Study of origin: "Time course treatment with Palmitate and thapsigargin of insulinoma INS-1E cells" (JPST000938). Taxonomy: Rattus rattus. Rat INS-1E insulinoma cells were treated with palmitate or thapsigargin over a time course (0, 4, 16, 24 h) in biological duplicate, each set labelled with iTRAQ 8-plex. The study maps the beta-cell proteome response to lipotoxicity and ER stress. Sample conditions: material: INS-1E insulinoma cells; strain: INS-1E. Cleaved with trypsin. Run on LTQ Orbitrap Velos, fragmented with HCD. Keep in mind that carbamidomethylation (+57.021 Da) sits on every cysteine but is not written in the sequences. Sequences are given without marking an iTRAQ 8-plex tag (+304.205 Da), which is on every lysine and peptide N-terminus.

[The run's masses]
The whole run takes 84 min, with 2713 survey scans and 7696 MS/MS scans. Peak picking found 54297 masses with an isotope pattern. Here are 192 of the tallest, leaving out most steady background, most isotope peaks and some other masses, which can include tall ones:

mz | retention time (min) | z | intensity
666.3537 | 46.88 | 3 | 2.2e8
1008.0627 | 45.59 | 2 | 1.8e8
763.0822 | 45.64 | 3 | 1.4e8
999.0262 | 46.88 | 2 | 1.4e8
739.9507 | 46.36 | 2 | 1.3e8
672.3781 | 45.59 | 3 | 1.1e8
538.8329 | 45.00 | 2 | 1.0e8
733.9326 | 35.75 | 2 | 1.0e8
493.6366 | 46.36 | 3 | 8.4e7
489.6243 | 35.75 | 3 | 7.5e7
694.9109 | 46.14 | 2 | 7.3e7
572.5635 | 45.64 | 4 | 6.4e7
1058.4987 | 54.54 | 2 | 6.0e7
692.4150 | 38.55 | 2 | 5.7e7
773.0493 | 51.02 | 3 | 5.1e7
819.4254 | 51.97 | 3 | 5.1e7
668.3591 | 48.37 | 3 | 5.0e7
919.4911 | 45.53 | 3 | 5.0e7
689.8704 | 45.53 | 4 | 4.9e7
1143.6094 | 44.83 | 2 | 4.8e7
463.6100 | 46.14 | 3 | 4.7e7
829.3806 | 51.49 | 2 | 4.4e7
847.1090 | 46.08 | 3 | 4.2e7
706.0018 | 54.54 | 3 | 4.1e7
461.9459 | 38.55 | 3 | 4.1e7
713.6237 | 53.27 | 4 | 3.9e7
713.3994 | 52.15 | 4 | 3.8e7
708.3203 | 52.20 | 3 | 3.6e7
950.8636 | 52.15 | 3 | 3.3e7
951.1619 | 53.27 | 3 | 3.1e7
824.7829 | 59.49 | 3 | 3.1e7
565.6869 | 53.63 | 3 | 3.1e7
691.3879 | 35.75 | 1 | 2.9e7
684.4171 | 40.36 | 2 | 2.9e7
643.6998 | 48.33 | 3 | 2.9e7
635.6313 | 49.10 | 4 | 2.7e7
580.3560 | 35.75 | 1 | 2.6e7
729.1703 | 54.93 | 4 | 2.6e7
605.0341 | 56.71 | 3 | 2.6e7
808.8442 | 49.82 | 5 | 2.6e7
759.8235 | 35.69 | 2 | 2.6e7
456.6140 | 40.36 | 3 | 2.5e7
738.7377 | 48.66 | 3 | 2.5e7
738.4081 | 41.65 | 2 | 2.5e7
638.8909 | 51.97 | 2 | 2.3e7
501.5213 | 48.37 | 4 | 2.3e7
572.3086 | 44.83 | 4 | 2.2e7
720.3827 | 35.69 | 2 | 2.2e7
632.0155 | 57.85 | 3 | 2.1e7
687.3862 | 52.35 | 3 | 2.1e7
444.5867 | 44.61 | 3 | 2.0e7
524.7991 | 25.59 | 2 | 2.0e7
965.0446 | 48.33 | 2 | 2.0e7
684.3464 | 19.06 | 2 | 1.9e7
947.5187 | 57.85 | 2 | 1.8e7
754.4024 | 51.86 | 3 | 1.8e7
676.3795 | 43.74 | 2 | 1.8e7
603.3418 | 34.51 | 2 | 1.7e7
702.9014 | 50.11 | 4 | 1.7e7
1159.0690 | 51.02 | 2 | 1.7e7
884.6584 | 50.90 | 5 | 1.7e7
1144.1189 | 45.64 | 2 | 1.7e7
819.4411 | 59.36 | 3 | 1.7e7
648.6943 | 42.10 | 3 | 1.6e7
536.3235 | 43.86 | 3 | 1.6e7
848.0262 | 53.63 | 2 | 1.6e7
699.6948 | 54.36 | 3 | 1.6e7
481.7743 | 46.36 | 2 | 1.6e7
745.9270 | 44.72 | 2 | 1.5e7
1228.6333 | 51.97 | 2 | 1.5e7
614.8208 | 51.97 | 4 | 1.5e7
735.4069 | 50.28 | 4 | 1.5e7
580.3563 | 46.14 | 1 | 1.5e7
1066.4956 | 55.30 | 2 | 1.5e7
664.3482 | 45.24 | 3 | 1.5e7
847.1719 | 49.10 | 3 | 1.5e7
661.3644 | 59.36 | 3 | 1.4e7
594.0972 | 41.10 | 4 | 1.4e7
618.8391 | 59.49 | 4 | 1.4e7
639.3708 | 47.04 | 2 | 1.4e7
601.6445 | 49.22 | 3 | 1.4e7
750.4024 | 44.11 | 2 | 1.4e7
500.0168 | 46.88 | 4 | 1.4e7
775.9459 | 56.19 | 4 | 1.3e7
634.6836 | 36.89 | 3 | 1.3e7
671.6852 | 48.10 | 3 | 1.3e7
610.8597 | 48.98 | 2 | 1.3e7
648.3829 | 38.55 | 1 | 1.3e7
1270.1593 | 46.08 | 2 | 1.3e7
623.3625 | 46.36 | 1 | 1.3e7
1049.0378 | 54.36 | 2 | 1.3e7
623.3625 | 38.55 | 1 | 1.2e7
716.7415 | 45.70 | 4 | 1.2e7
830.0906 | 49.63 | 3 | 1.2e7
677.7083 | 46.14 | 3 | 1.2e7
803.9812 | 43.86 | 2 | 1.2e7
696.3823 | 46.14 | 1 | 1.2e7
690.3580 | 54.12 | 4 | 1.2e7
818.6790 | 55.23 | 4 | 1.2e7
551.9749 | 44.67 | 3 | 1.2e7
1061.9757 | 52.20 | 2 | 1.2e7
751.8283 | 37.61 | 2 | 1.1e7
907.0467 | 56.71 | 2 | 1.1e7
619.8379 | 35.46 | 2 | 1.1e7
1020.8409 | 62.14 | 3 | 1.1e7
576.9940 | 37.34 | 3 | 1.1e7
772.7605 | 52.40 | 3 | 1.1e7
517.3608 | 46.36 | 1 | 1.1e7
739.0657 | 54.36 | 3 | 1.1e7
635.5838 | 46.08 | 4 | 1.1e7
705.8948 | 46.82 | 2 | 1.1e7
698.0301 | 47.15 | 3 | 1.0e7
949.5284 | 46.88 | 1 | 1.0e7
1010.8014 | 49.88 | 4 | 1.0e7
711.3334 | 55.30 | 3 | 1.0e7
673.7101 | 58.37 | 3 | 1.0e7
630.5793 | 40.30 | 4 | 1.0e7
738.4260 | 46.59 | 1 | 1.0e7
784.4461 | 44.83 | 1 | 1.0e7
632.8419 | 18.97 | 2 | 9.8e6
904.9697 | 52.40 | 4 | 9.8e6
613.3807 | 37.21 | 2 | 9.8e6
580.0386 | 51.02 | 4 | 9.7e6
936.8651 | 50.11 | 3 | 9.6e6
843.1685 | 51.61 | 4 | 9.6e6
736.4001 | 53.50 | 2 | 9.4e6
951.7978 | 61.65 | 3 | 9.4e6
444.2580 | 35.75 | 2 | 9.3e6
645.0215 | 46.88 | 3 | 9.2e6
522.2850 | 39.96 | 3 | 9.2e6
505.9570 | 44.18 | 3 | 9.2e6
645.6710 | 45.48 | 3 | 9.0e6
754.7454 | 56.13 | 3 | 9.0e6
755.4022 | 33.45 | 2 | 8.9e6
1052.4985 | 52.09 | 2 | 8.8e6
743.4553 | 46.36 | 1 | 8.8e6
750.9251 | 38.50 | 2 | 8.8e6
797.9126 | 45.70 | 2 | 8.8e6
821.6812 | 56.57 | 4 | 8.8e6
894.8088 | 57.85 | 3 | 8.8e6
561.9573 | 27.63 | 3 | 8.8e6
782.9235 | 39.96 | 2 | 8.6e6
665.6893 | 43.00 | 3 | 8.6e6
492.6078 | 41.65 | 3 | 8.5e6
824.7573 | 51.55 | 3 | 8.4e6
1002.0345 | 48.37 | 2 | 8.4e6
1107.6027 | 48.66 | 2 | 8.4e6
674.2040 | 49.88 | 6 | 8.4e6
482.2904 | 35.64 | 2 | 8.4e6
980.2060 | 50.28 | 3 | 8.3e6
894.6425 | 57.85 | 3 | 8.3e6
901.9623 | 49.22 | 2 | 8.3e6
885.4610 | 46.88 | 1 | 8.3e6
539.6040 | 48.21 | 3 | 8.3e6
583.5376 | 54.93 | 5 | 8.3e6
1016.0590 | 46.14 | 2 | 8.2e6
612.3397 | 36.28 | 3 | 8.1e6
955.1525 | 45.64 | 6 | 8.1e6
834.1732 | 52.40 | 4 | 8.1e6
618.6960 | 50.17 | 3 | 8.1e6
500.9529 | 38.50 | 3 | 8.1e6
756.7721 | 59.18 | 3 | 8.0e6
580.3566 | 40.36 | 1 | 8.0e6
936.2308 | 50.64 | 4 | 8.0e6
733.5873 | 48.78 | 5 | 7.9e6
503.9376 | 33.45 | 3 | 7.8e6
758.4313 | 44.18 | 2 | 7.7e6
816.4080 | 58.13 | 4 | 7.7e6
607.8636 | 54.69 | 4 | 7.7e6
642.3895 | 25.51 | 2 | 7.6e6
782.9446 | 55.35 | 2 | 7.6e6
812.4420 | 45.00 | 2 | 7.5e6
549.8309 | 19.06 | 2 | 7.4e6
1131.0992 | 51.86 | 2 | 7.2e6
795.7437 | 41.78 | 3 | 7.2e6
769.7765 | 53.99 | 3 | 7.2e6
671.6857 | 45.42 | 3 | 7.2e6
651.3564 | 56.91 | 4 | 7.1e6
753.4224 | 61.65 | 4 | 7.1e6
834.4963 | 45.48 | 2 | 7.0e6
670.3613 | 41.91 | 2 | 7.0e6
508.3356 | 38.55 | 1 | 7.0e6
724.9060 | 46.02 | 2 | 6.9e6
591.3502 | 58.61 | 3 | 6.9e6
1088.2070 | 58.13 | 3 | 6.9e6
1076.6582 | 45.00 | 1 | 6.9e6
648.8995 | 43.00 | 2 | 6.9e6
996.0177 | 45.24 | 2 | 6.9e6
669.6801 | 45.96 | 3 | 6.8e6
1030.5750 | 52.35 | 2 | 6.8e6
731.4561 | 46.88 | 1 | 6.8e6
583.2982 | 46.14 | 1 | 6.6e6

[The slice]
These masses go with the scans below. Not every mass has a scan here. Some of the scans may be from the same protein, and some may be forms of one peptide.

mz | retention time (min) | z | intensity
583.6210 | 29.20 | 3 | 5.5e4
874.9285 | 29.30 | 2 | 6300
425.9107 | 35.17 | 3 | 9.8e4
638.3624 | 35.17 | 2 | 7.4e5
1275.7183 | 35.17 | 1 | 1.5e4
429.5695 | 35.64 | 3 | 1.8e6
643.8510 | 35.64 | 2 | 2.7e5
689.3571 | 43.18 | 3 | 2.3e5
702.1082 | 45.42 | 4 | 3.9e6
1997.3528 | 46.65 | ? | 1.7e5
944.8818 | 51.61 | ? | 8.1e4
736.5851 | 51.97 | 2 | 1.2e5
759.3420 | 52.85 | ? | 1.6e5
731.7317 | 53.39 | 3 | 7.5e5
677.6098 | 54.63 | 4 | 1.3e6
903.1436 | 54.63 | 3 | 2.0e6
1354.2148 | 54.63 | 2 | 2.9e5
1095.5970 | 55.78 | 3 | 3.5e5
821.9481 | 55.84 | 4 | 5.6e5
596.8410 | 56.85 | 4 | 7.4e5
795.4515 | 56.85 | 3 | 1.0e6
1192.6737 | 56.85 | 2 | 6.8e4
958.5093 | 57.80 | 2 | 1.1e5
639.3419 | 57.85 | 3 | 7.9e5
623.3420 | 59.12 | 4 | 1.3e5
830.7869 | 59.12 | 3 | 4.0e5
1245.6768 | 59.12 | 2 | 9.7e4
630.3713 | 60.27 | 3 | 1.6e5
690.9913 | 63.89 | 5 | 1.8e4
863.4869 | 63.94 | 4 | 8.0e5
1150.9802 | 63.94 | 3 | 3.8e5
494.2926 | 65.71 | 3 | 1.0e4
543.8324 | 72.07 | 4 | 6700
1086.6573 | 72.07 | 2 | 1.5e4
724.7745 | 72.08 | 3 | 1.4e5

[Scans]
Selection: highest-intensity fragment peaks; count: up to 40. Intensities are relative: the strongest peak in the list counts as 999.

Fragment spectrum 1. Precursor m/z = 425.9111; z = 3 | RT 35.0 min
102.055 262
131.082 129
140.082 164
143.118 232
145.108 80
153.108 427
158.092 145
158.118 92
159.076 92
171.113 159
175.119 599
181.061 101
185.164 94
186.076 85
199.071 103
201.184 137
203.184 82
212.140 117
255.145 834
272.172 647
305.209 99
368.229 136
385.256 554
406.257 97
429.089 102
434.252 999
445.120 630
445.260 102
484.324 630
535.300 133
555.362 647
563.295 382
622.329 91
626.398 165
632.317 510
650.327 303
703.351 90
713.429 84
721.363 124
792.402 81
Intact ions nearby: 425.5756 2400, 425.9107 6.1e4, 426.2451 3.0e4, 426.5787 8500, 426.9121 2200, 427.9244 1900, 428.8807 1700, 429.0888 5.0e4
Call: EESAAVLPR (0.99)
Source protein: Receptor-type tyrosine-protein phosphatase-like N (Ptprn, Q63259, Rattus norvegicus)
Annotation:
- 175.119: y(1)
- 272.172: y(2)
- 385.256: y(3)
- 484.324: y(4)
- 555.362: y(5)
- 626.398: y(6)
- 713.429: y(7)
- 434.252: b(1)
- 563.295: b(2)
- 650.327: b(3)
- 721.363: b(4)
- 792.402: b(5)
- 158.092: y(1)-17
- 255.145: y(2)-17
- 368.229: y(3)-17
- 632.317: b(3)-18
- 703.351: b(4)-18
- 406.257: a(1)
- 535.300: a(2)
- 622.329: a(3)
- 131.082: internal-SA-28
- 143.118: internal-AV-28
- 159.076: internal-SA
- 171.113: internal-AV
- 102.055: immonium E
- 305.209: whole tag

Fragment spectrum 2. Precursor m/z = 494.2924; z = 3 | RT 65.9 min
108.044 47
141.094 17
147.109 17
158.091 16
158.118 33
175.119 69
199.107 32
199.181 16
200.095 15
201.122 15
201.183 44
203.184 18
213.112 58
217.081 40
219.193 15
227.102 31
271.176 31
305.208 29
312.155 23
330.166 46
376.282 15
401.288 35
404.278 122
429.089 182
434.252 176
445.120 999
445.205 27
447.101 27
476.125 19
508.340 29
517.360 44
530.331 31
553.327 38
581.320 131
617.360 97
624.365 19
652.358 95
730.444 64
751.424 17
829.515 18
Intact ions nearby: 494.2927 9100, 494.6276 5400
Call: EFAVLSELLR (0.99)
Source protein: RAB2, member RAS oncogene family-like (Ralgdsl2, A0ABZ3NN63, Rattus norvegicus)
Annotation:
- 175.119: y(1)
- 401.288: y(3)
- 530.331: y(4)
- 617.360: y(5)
- 730.444: y(6)
- 829.515: y(7)
- 434.252: b(1)
- 581.320: b(2)
- 652.358: b(3)
- 751.424: b(4)
- 158.091: y(1)-17
- 271.176: y(2)-17
- 553.327: a(2)
- 624.365: a(3)
- 312.155: internal-LSE-18
- 330.166: internal-LSE
- 305.208: whole tag

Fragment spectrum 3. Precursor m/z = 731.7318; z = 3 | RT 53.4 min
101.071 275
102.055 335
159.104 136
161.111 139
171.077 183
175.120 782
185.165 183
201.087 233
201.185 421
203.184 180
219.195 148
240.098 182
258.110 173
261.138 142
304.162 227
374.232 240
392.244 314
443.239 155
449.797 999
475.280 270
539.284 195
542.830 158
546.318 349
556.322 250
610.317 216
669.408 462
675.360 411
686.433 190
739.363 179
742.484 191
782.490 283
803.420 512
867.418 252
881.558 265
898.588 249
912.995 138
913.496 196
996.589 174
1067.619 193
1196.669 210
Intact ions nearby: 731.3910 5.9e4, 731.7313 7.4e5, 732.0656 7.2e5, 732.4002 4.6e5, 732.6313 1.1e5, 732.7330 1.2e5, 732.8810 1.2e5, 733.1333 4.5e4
Call: SM[Oxidation]AEQIEADVILLRER (0.99)
Source protein: GTP-binding protein 1 (Gtpbp1, D2XV59, Rattus norvegicus)
Annotation:
- 175.120: y(1)
- 304.162: y(2)
- 686.433: y(5)
- 898.588: y(7)
- 449.797: y(7)^2
- 542.830: y(9)^2
- 392.244: b(1)
- 539.284: b(2)
- 610.317: b(3)
- 739.363: b(4)
- 867.418: b(5)
- 443.239: y(3)-17
- 556.322: y(4)-17
- 669.408: y(5)-17
- 782.490: y(6)-17
- 881.558: y(7)-17
- 996.589: y(8)-17
- 1067.619: y(9)-17
- 1196.669: y(10)-17
- 475.280: b(2)-64
- 546.318: b(3)-64
- 675.360: b(4)-64
- 803.420: b(5)-64
- 201.087: internal-AE
- 240.098: internal-EQ-18
- 258.110: internal-EQ
- 101.071: immonium Q
- 102.055: immonium E

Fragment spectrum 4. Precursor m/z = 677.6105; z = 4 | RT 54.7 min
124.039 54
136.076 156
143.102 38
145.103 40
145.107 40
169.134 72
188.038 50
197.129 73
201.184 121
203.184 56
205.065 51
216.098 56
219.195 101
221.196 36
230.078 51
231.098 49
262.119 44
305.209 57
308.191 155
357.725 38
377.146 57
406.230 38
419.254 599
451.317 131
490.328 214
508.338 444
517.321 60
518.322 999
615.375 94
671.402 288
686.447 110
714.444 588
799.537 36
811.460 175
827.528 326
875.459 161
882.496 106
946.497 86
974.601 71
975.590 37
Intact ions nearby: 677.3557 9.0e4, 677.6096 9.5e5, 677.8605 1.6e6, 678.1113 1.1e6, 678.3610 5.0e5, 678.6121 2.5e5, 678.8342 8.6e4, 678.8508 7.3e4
Call: NVPVLFNDTETNLAGM[Oxidation]YGK (0.99)
Source protein: Golgin subfamily A member 5 (Golga5, Q3ZU82, Rattus norvegicus)
Annotation:
- 451.317: y(1)
- 508.338: y(2)
- 671.402: y(3)
- 875.459: y(5)
- 946.497: y(6)
- 419.254: b(1)
- 518.322: b(2)
- 615.375: b(3)
- 714.444: b(4)
- 827.528: b(5)
- 974.601: b(6)
- 811.460: y(5)-64
- 882.496: y(6)-64
- 490.328: a(2)
- 686.447: a(4)
- 799.537: a(5)
- 169.134: internal-VP-28
- 197.129: internal-VP
- 205.065: internal-GM[Oxidation]
- 216.098: internal-TN
- 230.078: internal-ND
- 231.098: internal-TE
- 262.119: internal-FN
- 377.146: internal-FND
- 136.076: immonium Y
- 305.209: whole tag
- 975.590: b(6) isotope

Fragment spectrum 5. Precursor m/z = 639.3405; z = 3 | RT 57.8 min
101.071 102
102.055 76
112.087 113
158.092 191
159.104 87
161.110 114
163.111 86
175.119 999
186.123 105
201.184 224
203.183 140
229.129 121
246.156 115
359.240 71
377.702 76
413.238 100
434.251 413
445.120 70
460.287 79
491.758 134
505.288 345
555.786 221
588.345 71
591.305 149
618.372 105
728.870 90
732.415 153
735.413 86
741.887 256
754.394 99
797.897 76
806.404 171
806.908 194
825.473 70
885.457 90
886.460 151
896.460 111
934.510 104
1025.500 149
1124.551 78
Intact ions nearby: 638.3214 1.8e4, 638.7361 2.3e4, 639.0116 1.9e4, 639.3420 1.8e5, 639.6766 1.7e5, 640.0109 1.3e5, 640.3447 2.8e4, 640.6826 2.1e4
Call: EAINVEQAFQTIAR and a sodium ion in place of a proton (+21.982 Da), position not fixed by the fragments (0.90)
Source protein: Ras-related protein Rab-7a (Rab7a, P09527, Rattus norvegicus)
Annotation:
- 175.119: y(1)
- 246.156: y(2)
- 359.240: y(3)
- 460.287: y(4)
- 588.345: y(5)
- 735.413: y(6)
- 934.510: y(8)
- 741.887: y(13)^2
- 434.251: b(1)
- 505.288: b(2)
- 618.372: b(3)
- 732.415: b(4)
- 158.092: y(1)-17
- 229.129: y(2)-17
- 101.071: immonium Q
- 102.055: immonium E
- 112.087: immonium R-17

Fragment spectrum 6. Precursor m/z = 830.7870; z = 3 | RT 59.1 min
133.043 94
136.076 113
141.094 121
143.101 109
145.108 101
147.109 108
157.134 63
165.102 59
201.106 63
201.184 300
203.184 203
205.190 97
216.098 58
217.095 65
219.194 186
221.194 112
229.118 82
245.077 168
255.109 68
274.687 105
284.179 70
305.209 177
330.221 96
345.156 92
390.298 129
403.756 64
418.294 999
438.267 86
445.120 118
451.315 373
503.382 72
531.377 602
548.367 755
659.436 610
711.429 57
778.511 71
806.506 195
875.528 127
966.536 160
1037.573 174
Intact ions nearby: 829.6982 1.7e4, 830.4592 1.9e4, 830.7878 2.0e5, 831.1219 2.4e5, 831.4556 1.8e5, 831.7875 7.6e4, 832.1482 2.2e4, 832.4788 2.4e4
Call: LIQFCAIDELGTNYPK (0.99)
Source protein: SAP30 binding protein (Sap30bp, F7FPJ9, Rattus norvegicus)
Annotation:
- 451.315: y(1)
- 548.367: y(2)
- 274.687: y(2)^2
- 711.429: y(3)
- 418.294: b(1)
- 531.377: b(2)
- 659.436: b(3)
- 806.506: b(4)
- 966.536: b(5)
- 1037.573: b(6)
- 390.298: a(1)
- 503.382: a(2)
- 778.511: a(4)
- 216.098: internal-TN
- 229.118: internal-ID
- 245.077: internal-DE
- 345.156: internal-CAI
- 133.043: immonium C(cam)
- 136.076: immonium Y
- 305.209: whole tag

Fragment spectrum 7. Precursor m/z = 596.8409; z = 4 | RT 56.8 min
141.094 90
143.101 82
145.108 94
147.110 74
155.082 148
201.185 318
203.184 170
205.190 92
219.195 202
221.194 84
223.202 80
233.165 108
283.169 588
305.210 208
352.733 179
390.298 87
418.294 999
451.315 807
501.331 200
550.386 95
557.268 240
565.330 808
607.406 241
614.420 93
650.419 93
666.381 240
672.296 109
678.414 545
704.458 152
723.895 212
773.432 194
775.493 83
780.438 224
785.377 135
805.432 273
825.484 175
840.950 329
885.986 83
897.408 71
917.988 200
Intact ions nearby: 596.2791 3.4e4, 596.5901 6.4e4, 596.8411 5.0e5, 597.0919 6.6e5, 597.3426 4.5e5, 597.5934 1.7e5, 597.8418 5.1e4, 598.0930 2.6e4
Call: IM[Oxidation]LFIDGDRIDAPGVK (0.99)
Source protein: Xaa-Pro aminopeptidase 1 (Xpnpep1, O54975, Rattus norvegicus)
Annotation:
- 451.315: y(1)
- 550.386: y(2)
- 607.406: y(3)
- 704.458: y(4)
- 352.733: y(4)^2
- 775.493: y(5)
- 666.381: y(10)^2
- 723.895: y(11)^2
- 780.438: y(12)^2
- 418.294: b(1)
- 565.330: b(2)
- 678.414: b(3)
- 825.484: b(4)
- 805.432: b(11)^2
- 840.950: b(12)^2
- 917.988: b(14)^2
- 501.331: b(2)-64
- 614.420: b(3)-64
- 390.298: a(1)
- 650.419: a(3)
- 155.082: internal-PG
- 305.210: whole tag

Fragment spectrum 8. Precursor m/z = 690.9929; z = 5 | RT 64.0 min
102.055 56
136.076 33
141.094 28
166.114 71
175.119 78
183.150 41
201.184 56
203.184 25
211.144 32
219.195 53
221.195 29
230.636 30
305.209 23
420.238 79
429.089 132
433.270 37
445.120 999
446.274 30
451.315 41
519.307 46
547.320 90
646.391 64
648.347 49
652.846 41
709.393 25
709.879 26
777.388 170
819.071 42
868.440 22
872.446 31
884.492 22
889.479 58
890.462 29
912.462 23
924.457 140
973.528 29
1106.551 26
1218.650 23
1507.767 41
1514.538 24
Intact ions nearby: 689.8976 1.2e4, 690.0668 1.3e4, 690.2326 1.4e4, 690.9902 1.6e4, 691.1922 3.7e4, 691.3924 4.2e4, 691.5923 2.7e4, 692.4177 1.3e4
Call: DVEEFLSPLLGKTPVTQVNEVTGTLR (0.90)
Source protein: Large ribosomal subunit protein mL49 (Mrpl49, A0A8I6AG94, Rattus norvegicus)
Annotation:
- 175.119: y(1)
- 446.274: y(4)
- 547.320: y(5)
- 646.391: y(6)
- 889.479: y(8)
- 420.238: b(1)
- 519.307: b(2)
- 648.347: b(3)
- 777.388: b(4)
- 924.457: b(5)
- 872.446: y(8)-17
- 1106.551: b(7)-18
- 102.055: immonium E
- 305.209: whole tag

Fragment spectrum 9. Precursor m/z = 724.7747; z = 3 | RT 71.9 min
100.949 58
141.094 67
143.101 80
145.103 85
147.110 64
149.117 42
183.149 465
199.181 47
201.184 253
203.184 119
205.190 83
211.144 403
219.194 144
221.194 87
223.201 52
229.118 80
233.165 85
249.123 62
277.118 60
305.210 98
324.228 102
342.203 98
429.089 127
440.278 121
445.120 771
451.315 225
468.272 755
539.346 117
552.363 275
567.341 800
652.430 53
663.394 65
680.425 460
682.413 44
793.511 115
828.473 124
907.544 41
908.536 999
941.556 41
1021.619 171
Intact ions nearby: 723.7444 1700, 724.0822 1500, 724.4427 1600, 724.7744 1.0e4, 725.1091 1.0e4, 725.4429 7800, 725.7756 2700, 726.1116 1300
Call: YVILDIPLLFETK (0.99)
Source protein: Dephospho-CoA kinase domain-containing protein (Dcakd, Q6AY55, Rattus norvegicus)
Annotation:
- 451.315: y(1)
- 552.363: y(2)
- 828.473: y(4)
- 941.556: y(5)
- 468.272: b(1)
- 567.341: b(2)
- 680.425: b(3)
- 793.511: b(4)
- 908.536: b(5)
- 1021.619: b(6)
- 663.394: y(3)-18
- 440.278: a(1)
- 539.346: a(2)
- 652.430: a(3)
- 183.149: internal-IP-28
- 211.144: internal-IP
- 229.118: internal-LD
- 249.123: internal-FE-28
- 277.118: internal-FE
- 324.228: internal-IPL
- 342.203: internal-ILD
- 305.210: whole tag

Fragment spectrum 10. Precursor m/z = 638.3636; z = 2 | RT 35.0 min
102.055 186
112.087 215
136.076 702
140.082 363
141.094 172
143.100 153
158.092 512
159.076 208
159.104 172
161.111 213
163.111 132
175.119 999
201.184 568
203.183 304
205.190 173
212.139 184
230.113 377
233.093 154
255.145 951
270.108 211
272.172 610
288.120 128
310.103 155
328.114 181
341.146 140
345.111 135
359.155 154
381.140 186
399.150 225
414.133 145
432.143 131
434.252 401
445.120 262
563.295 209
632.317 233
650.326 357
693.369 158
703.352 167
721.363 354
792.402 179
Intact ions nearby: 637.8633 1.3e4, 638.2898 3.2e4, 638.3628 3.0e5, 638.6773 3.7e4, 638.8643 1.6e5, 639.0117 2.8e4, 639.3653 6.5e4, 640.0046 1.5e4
The same neutral mass as scan 1, at another charge and at about the same time. Shared peaks include scan 1's b(1), b(2), b(3), b(4), b(5), y(1) and y(2).
Call: EESAAVLPR (0.99)
Source protein: Receptor-type tyrosine-protein phosphatase-like N (Ptprn, Q63259, Rattus norvegicus)
Annotation:
- 175.119: y(1)
- 272.172: y(2)
- 434.252: b(1)
- 563.295: b(2)
- 650.326: b(3)
- 721.363: b(4)
- 792.402: b(5)
- 158.092: y(1)-17
- 255.145: y(2)-17
- 632.317: b(3)-18
- 703.352: b(4)-18
- 693.369: a(4)
- 159.076: internal-SA
- 230.113: internal-SAA
- 270.108: internal-ESA-18
- 288.120: internal-ESA
- 359.155: internal-ESAA
- 102.055: immonium E
- 112.087: immonium R-17

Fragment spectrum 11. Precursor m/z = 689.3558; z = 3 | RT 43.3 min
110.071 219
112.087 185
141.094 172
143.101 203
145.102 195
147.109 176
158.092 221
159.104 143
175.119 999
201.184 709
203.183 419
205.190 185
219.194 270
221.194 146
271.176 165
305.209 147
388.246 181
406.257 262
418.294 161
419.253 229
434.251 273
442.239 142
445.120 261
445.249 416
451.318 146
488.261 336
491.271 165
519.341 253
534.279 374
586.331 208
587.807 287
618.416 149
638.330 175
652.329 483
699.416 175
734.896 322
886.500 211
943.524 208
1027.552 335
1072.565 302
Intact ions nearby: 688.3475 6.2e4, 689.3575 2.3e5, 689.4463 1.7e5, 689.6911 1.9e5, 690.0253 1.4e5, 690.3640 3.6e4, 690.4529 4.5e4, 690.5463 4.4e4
Call: NDGRIDAQEIM[Oxidation]QSLR (0.90)
Source protein: Mitochondrial adenyl nucleotide antiporter SLC25A25 (Slc25a25, Q8K3P6, Rattus norvegicus)
Annotation:
- 175.119: y(1)
- 419.253: b(1)
- 534.279: b(2)
- 488.261: b(6)^2
- 587.807: b(8)^2
- 652.329: b(9)^2
- 158.092: y(1)-17
- 271.176: y(2)-17
- 586.331: y(5)-64
- 699.416: y(6)-64
- 1027.552: y(9)-64
- 442.239: internal-DGRI
- 112.087: immonium R-17
- 305.209: whole tag

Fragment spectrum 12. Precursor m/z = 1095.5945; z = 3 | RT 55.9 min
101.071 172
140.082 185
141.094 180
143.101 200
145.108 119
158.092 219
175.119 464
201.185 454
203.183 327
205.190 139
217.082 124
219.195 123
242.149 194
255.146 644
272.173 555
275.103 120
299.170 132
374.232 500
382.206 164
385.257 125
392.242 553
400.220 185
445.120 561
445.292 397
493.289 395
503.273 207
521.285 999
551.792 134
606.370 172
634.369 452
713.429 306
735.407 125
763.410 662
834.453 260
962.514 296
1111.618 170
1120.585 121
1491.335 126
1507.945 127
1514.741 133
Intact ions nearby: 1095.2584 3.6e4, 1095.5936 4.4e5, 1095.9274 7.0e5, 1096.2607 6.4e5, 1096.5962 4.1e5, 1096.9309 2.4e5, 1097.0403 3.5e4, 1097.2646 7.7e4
Compared with scan 1, this peptide measures about 2009.05 Da heavier. Recurring here: that scan's y(1), y(2), y(3) and y(7).
Call: SELEAQTGLQILQTGVGQREESAAVLPR (0.90)
Source protein: Receptor-type tyrosine-protein phosphatase-like N (Ptprn, Q63259, Rattus norvegicus)
Annotation:
- 175.119: y(1)
- 272.173: y(2)
- 385.257: y(3)
- 713.429: y(7)
- 1111.618: y(21)^2
- 392.242: b(1)
- 521.285: b(2)
- 634.369: b(3)
- 763.410: b(4)
- 834.453: b(5)
- 962.514: b(6)
- 1120.585: b(8)
- 158.092: y(1)-17
- 255.146: y(2)-17
- 503.273: b(2)-18
- 493.289: a(2)
- 606.370: a(3)
- 217.082: internal-ES
- 242.149: internal-LQ
- 299.170: internal-GLQ
- 400.220: internal-QTGL
- 101.071: immonium Q

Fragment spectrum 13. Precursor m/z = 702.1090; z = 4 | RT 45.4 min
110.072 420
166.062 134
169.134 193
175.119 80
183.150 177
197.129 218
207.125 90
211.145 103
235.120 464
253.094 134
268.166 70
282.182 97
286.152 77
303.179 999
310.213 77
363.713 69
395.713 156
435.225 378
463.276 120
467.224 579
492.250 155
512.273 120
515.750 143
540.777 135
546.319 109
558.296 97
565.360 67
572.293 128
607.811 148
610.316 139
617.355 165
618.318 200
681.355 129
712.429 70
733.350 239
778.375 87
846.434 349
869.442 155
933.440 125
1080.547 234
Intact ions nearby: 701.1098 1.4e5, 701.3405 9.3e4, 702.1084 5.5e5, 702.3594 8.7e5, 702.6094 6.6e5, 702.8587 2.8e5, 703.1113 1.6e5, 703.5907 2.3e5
Call: SAM[Oxidation]AHDPIAPVLSDPHLDTVDQR (0.99)
Source protein: FAM20 C-terminal domain-containing protein (Fam20b, A6ID16, Rattus norvegicus)
Annotation:
- 175.119: y(1)
- 303.179: y(2)
- 618.318: y(5)
- 733.350: y(6)
- 846.434: y(7)
- 492.250: y(8)^2
- 1080.547: y(9)
- 540.777: y(9)^2
- 610.316: b(3)
- 681.355: b(4)
- 933.440: b(6)
- 467.224: b(6)^2
- 515.750: b(7)^2
- 572.293: b(8)^2
- 607.811: b(9)^2
- 286.152: y(2)-17
- 546.319: b(3)-64
- 617.355: b(4)-64
- 869.442: b(6)-64
- 169.134: internal-PV-28
- 183.150: internal-PI-28
- 197.129: internal-PV
- 207.125: internal-PH-28
- 211.145: internal-PI
- 235.120: internal-PH
- 253.094: internal-HD
- 268.166: internal-APV
- 282.182: internal-PIA
- 310.213: internal-PVL
- 512.273: internal-PVLSD
- 110.072: immonium H

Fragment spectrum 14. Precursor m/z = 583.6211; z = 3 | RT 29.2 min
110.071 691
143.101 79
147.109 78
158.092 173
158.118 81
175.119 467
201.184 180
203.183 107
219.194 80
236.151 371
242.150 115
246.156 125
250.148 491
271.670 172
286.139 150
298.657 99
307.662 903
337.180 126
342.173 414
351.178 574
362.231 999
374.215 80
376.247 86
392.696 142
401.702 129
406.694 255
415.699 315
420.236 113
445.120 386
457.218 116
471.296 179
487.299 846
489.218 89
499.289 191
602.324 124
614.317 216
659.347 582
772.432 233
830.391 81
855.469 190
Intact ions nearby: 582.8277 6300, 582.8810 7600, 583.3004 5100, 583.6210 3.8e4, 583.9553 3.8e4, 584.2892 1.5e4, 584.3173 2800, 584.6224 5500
Call: GHDSEM[Oxidation]IGDLQAR (0.99)
Source protein: Rho-associated protein kinase 1 (Rock1, Q63644, Rattus norvegicus)
Annotation:
- 175.119: y(1)
- 246.156: y(2)
- 374.215: y(3)
- 487.299: y(4)
- 602.324: y(5)
- 659.347: y(6)
- 772.432: y(7)
- 362.231: b(1)
- 499.289: b(2)
- 250.148: b(2)^2
- 614.317: b(3)
- 307.662: b(3)^2
- 351.178: b(4)^2
- 830.391: b(5)
- 415.699: b(5)^2
- 489.218: b(6)^2
- 158.092: y(1)-17
- 855.469: y(8)-64
- 298.657: b(3)-18^2
- 342.173: b(4)-18^2
- 406.694: b(5)-18^2
- 471.296: a(2)
- 242.150: internal-LQ
- 286.139: internal-IGD
- 110.071: immonium H

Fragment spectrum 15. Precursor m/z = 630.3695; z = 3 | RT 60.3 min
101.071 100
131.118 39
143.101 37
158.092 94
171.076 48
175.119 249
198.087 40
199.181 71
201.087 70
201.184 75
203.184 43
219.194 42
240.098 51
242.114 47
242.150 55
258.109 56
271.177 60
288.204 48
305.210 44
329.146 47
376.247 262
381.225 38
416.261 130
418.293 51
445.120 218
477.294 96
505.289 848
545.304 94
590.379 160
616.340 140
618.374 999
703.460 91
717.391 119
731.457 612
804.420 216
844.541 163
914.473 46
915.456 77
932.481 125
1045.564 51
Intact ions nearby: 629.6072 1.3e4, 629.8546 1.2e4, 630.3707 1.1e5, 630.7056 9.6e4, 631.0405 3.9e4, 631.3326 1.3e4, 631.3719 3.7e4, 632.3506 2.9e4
Call: AELLLLQSTAEQLR (0.99)
Source protein: Neuronal pentraxin receptor (Nptxr, O35764, Rattus norvegicus)
Annotation:
- 175.119: y(1)
- 288.204: y(2)
- 416.261: y(3)
- 545.304: y(4)
- 616.340: y(5)
- 717.391: y(6)
- 804.420: y(7)
- 932.481: y(8)
- 1045.564: y(9)
- 376.247: b(1)
- 505.289: b(2)
- 618.374: b(3)
- 731.457: b(4)
- 844.541: b(5)
- 158.092: y(1)-17
- 271.177: y(2)-17
- 914.473: y(8)-18
- 915.456: y(8)-17
- 477.294: a(2)
- 590.379: a(3)
- 703.460: a(4)
- 201.087: internal-AE
- 240.098: internal-EQ-18
- 242.150: internal-LQ
- 258.109: internal-EQ
- 329.146: internal-AEQ
- 101.071: immonium Q
- 305.210: whole tag

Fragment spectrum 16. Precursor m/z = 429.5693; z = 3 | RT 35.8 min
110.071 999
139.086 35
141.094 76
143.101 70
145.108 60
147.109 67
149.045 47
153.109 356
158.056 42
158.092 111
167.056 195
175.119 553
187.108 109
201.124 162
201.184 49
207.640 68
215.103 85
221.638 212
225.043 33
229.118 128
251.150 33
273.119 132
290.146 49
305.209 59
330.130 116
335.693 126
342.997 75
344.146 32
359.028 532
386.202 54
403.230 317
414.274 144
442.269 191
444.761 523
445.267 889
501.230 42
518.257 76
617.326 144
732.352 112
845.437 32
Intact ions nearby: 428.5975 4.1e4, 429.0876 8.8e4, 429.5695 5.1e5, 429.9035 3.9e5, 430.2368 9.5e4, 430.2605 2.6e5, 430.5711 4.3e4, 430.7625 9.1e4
Call: HLDVDLDR (0.99)
Source protein: Brefeldin A-inhibited guanine nucleotide-exchange protein 2 (Arfgef2, Q7TSU1, Rattus norvegicus)
Annotation:
- 175.119: y(1)
- 290.146: y(2)
- 403.230: y(3)
- 518.257: y(4)
- 617.326: y(5)
- 732.352: y(6)
- 845.437: y(7)
- 442.269: b(1)
- 221.638: b(1)^2
- 335.693: b(3)^2
- 158.092: y(1)-17
- 273.119: y(2)-17
- 386.202: y(3)-17
- 501.230: y(4)-17
- 414.274: a(1)
- 187.108: internal-DV-28
- 201.124: internal-LD-28
- 215.103: internal-DV
- 229.118: internal-LD
- 330.130: internal-DVD
- 344.146: internal-DLD
- 110.071: immonium H
- 305.209: whole tag

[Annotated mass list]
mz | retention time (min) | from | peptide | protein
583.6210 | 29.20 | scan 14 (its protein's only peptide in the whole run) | GHDSEM[Oxidation]IGDLQAR | Rock1 (rests on one peptide)
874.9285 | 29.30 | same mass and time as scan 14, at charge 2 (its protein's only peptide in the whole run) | GHDSEM[Oxidation]IGDLQAR | Rock1 (rests on one peptide)
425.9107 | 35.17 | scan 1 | EESAAVLPR | Ptprn
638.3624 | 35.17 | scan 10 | EESAAVLPR | Ptprn
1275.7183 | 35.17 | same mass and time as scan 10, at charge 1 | EESAAVLPR | Ptprn
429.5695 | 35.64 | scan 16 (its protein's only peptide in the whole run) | HLDVDLDR | Arfgef2 (rests on one peptide)
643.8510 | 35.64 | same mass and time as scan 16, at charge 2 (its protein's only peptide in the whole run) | HLDVDLDR | Arfgef2 (rests on one peptide)
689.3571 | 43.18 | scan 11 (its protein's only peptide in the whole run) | NDGRIDAQEIM[Oxidation]QSLR | Slc25a25 (rests on one peptide)
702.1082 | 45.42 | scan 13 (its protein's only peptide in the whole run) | SAM[Oxidation]AHDPIAPVLSDPHLDTVDQR | Fam20b (rests on one peptide)
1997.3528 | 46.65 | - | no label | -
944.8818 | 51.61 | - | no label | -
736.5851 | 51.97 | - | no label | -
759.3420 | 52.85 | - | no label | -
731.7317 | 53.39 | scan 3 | SM[Oxidation]AEQIEADVILLRER | Gtpbp1
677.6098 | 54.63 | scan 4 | NVPVLFNDTETNLAGM[Oxidation]YGK | Golga5
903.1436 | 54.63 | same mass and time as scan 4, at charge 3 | NVPVLFNDTETNLAGM[Oxidation]YGK | Golga5
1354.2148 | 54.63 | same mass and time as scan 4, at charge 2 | NVPVLFNDTETNLAGM[Oxidation]YGK | Golga5
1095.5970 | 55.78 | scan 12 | SELEAQTGLQILQTGVGQREESAAVLPR | Ptprn
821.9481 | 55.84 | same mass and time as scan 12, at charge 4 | SELEAQTGLQILQTGVGQREESAAVLPR | Ptprn
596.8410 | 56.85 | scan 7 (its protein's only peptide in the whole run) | IM[Oxidation]LFIDGDRIDAPGVK | Xpnpep1 (rests on one peptide)
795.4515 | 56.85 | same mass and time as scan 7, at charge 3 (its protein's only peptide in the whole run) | IM[Oxidation]LFIDGDRIDAPGVK | Xpnpep1 (rests on one peptide)
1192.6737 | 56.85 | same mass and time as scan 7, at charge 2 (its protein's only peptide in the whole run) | IM[Oxidation]LFIDGDRIDAPGVK | Xpnpep1 (rests on one peptide)
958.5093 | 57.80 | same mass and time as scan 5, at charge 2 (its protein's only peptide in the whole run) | EAINVEQAFQTIAR plus a sodium ion in place of a proton (+21.982 Da), site not determined | Rab7a (rests on one peptide)
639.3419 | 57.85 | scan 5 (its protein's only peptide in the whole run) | EAINVEQAFQTIAR with a sodium ion in place of a proton (+21.982 Da) (unlocalised) | Rab7a (rests on one peptide)
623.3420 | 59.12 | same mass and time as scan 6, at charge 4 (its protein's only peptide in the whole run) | LIQFCAIDELGTNYPK | Sap30bp (rests on one peptide)
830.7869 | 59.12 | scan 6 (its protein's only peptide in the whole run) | LIQFCAIDELGTNYPK | Sap30bp (rests on one peptide)
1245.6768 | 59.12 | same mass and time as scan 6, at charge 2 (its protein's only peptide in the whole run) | LIQFCAIDELGTNYPK | Sap30bp (rests on one peptide)
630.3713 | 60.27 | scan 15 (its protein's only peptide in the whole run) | AELLLLQSTAEQLR | Nptxr (rests on one peptide)
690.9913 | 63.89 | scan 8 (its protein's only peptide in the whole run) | DVEEFLSPLLGKTPVTQVNEVTGTLR | Mrpl49 (rests on one peptide)
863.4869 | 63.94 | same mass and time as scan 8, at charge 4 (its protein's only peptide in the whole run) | DVEEFLSPLLGKTPVTQVNEVTGTLR | Mrpl49 (rests on one peptide)
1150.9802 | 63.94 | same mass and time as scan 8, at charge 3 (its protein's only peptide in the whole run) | DVEEFLSPLLGKTPVTQVNEVTGTLR | Mrpl49 (rests on one peptide)
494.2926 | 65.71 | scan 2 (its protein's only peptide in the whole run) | EFAVLSELLR | Ralgdsl2 (rests on one peptide)
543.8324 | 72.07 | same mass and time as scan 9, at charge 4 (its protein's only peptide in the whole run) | YVILDIPLLFETK | Dcakd (rests on one peptide)
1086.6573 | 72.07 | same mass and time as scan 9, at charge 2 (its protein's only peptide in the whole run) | YVILDIPLLFETK | Dcakd (rests on one peptide)
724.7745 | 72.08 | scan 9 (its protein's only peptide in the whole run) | YVILDIPLLFETK | Dcakd (rests on one peptide)

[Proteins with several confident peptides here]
- Scans 1, 10 and 12: 2 peptides of Receptor-type tyrosine-protein phosphatase-like N (Ptprn, Q63259, Rattus norvegicus). These scans cover residues 543-570 of its 983 residues.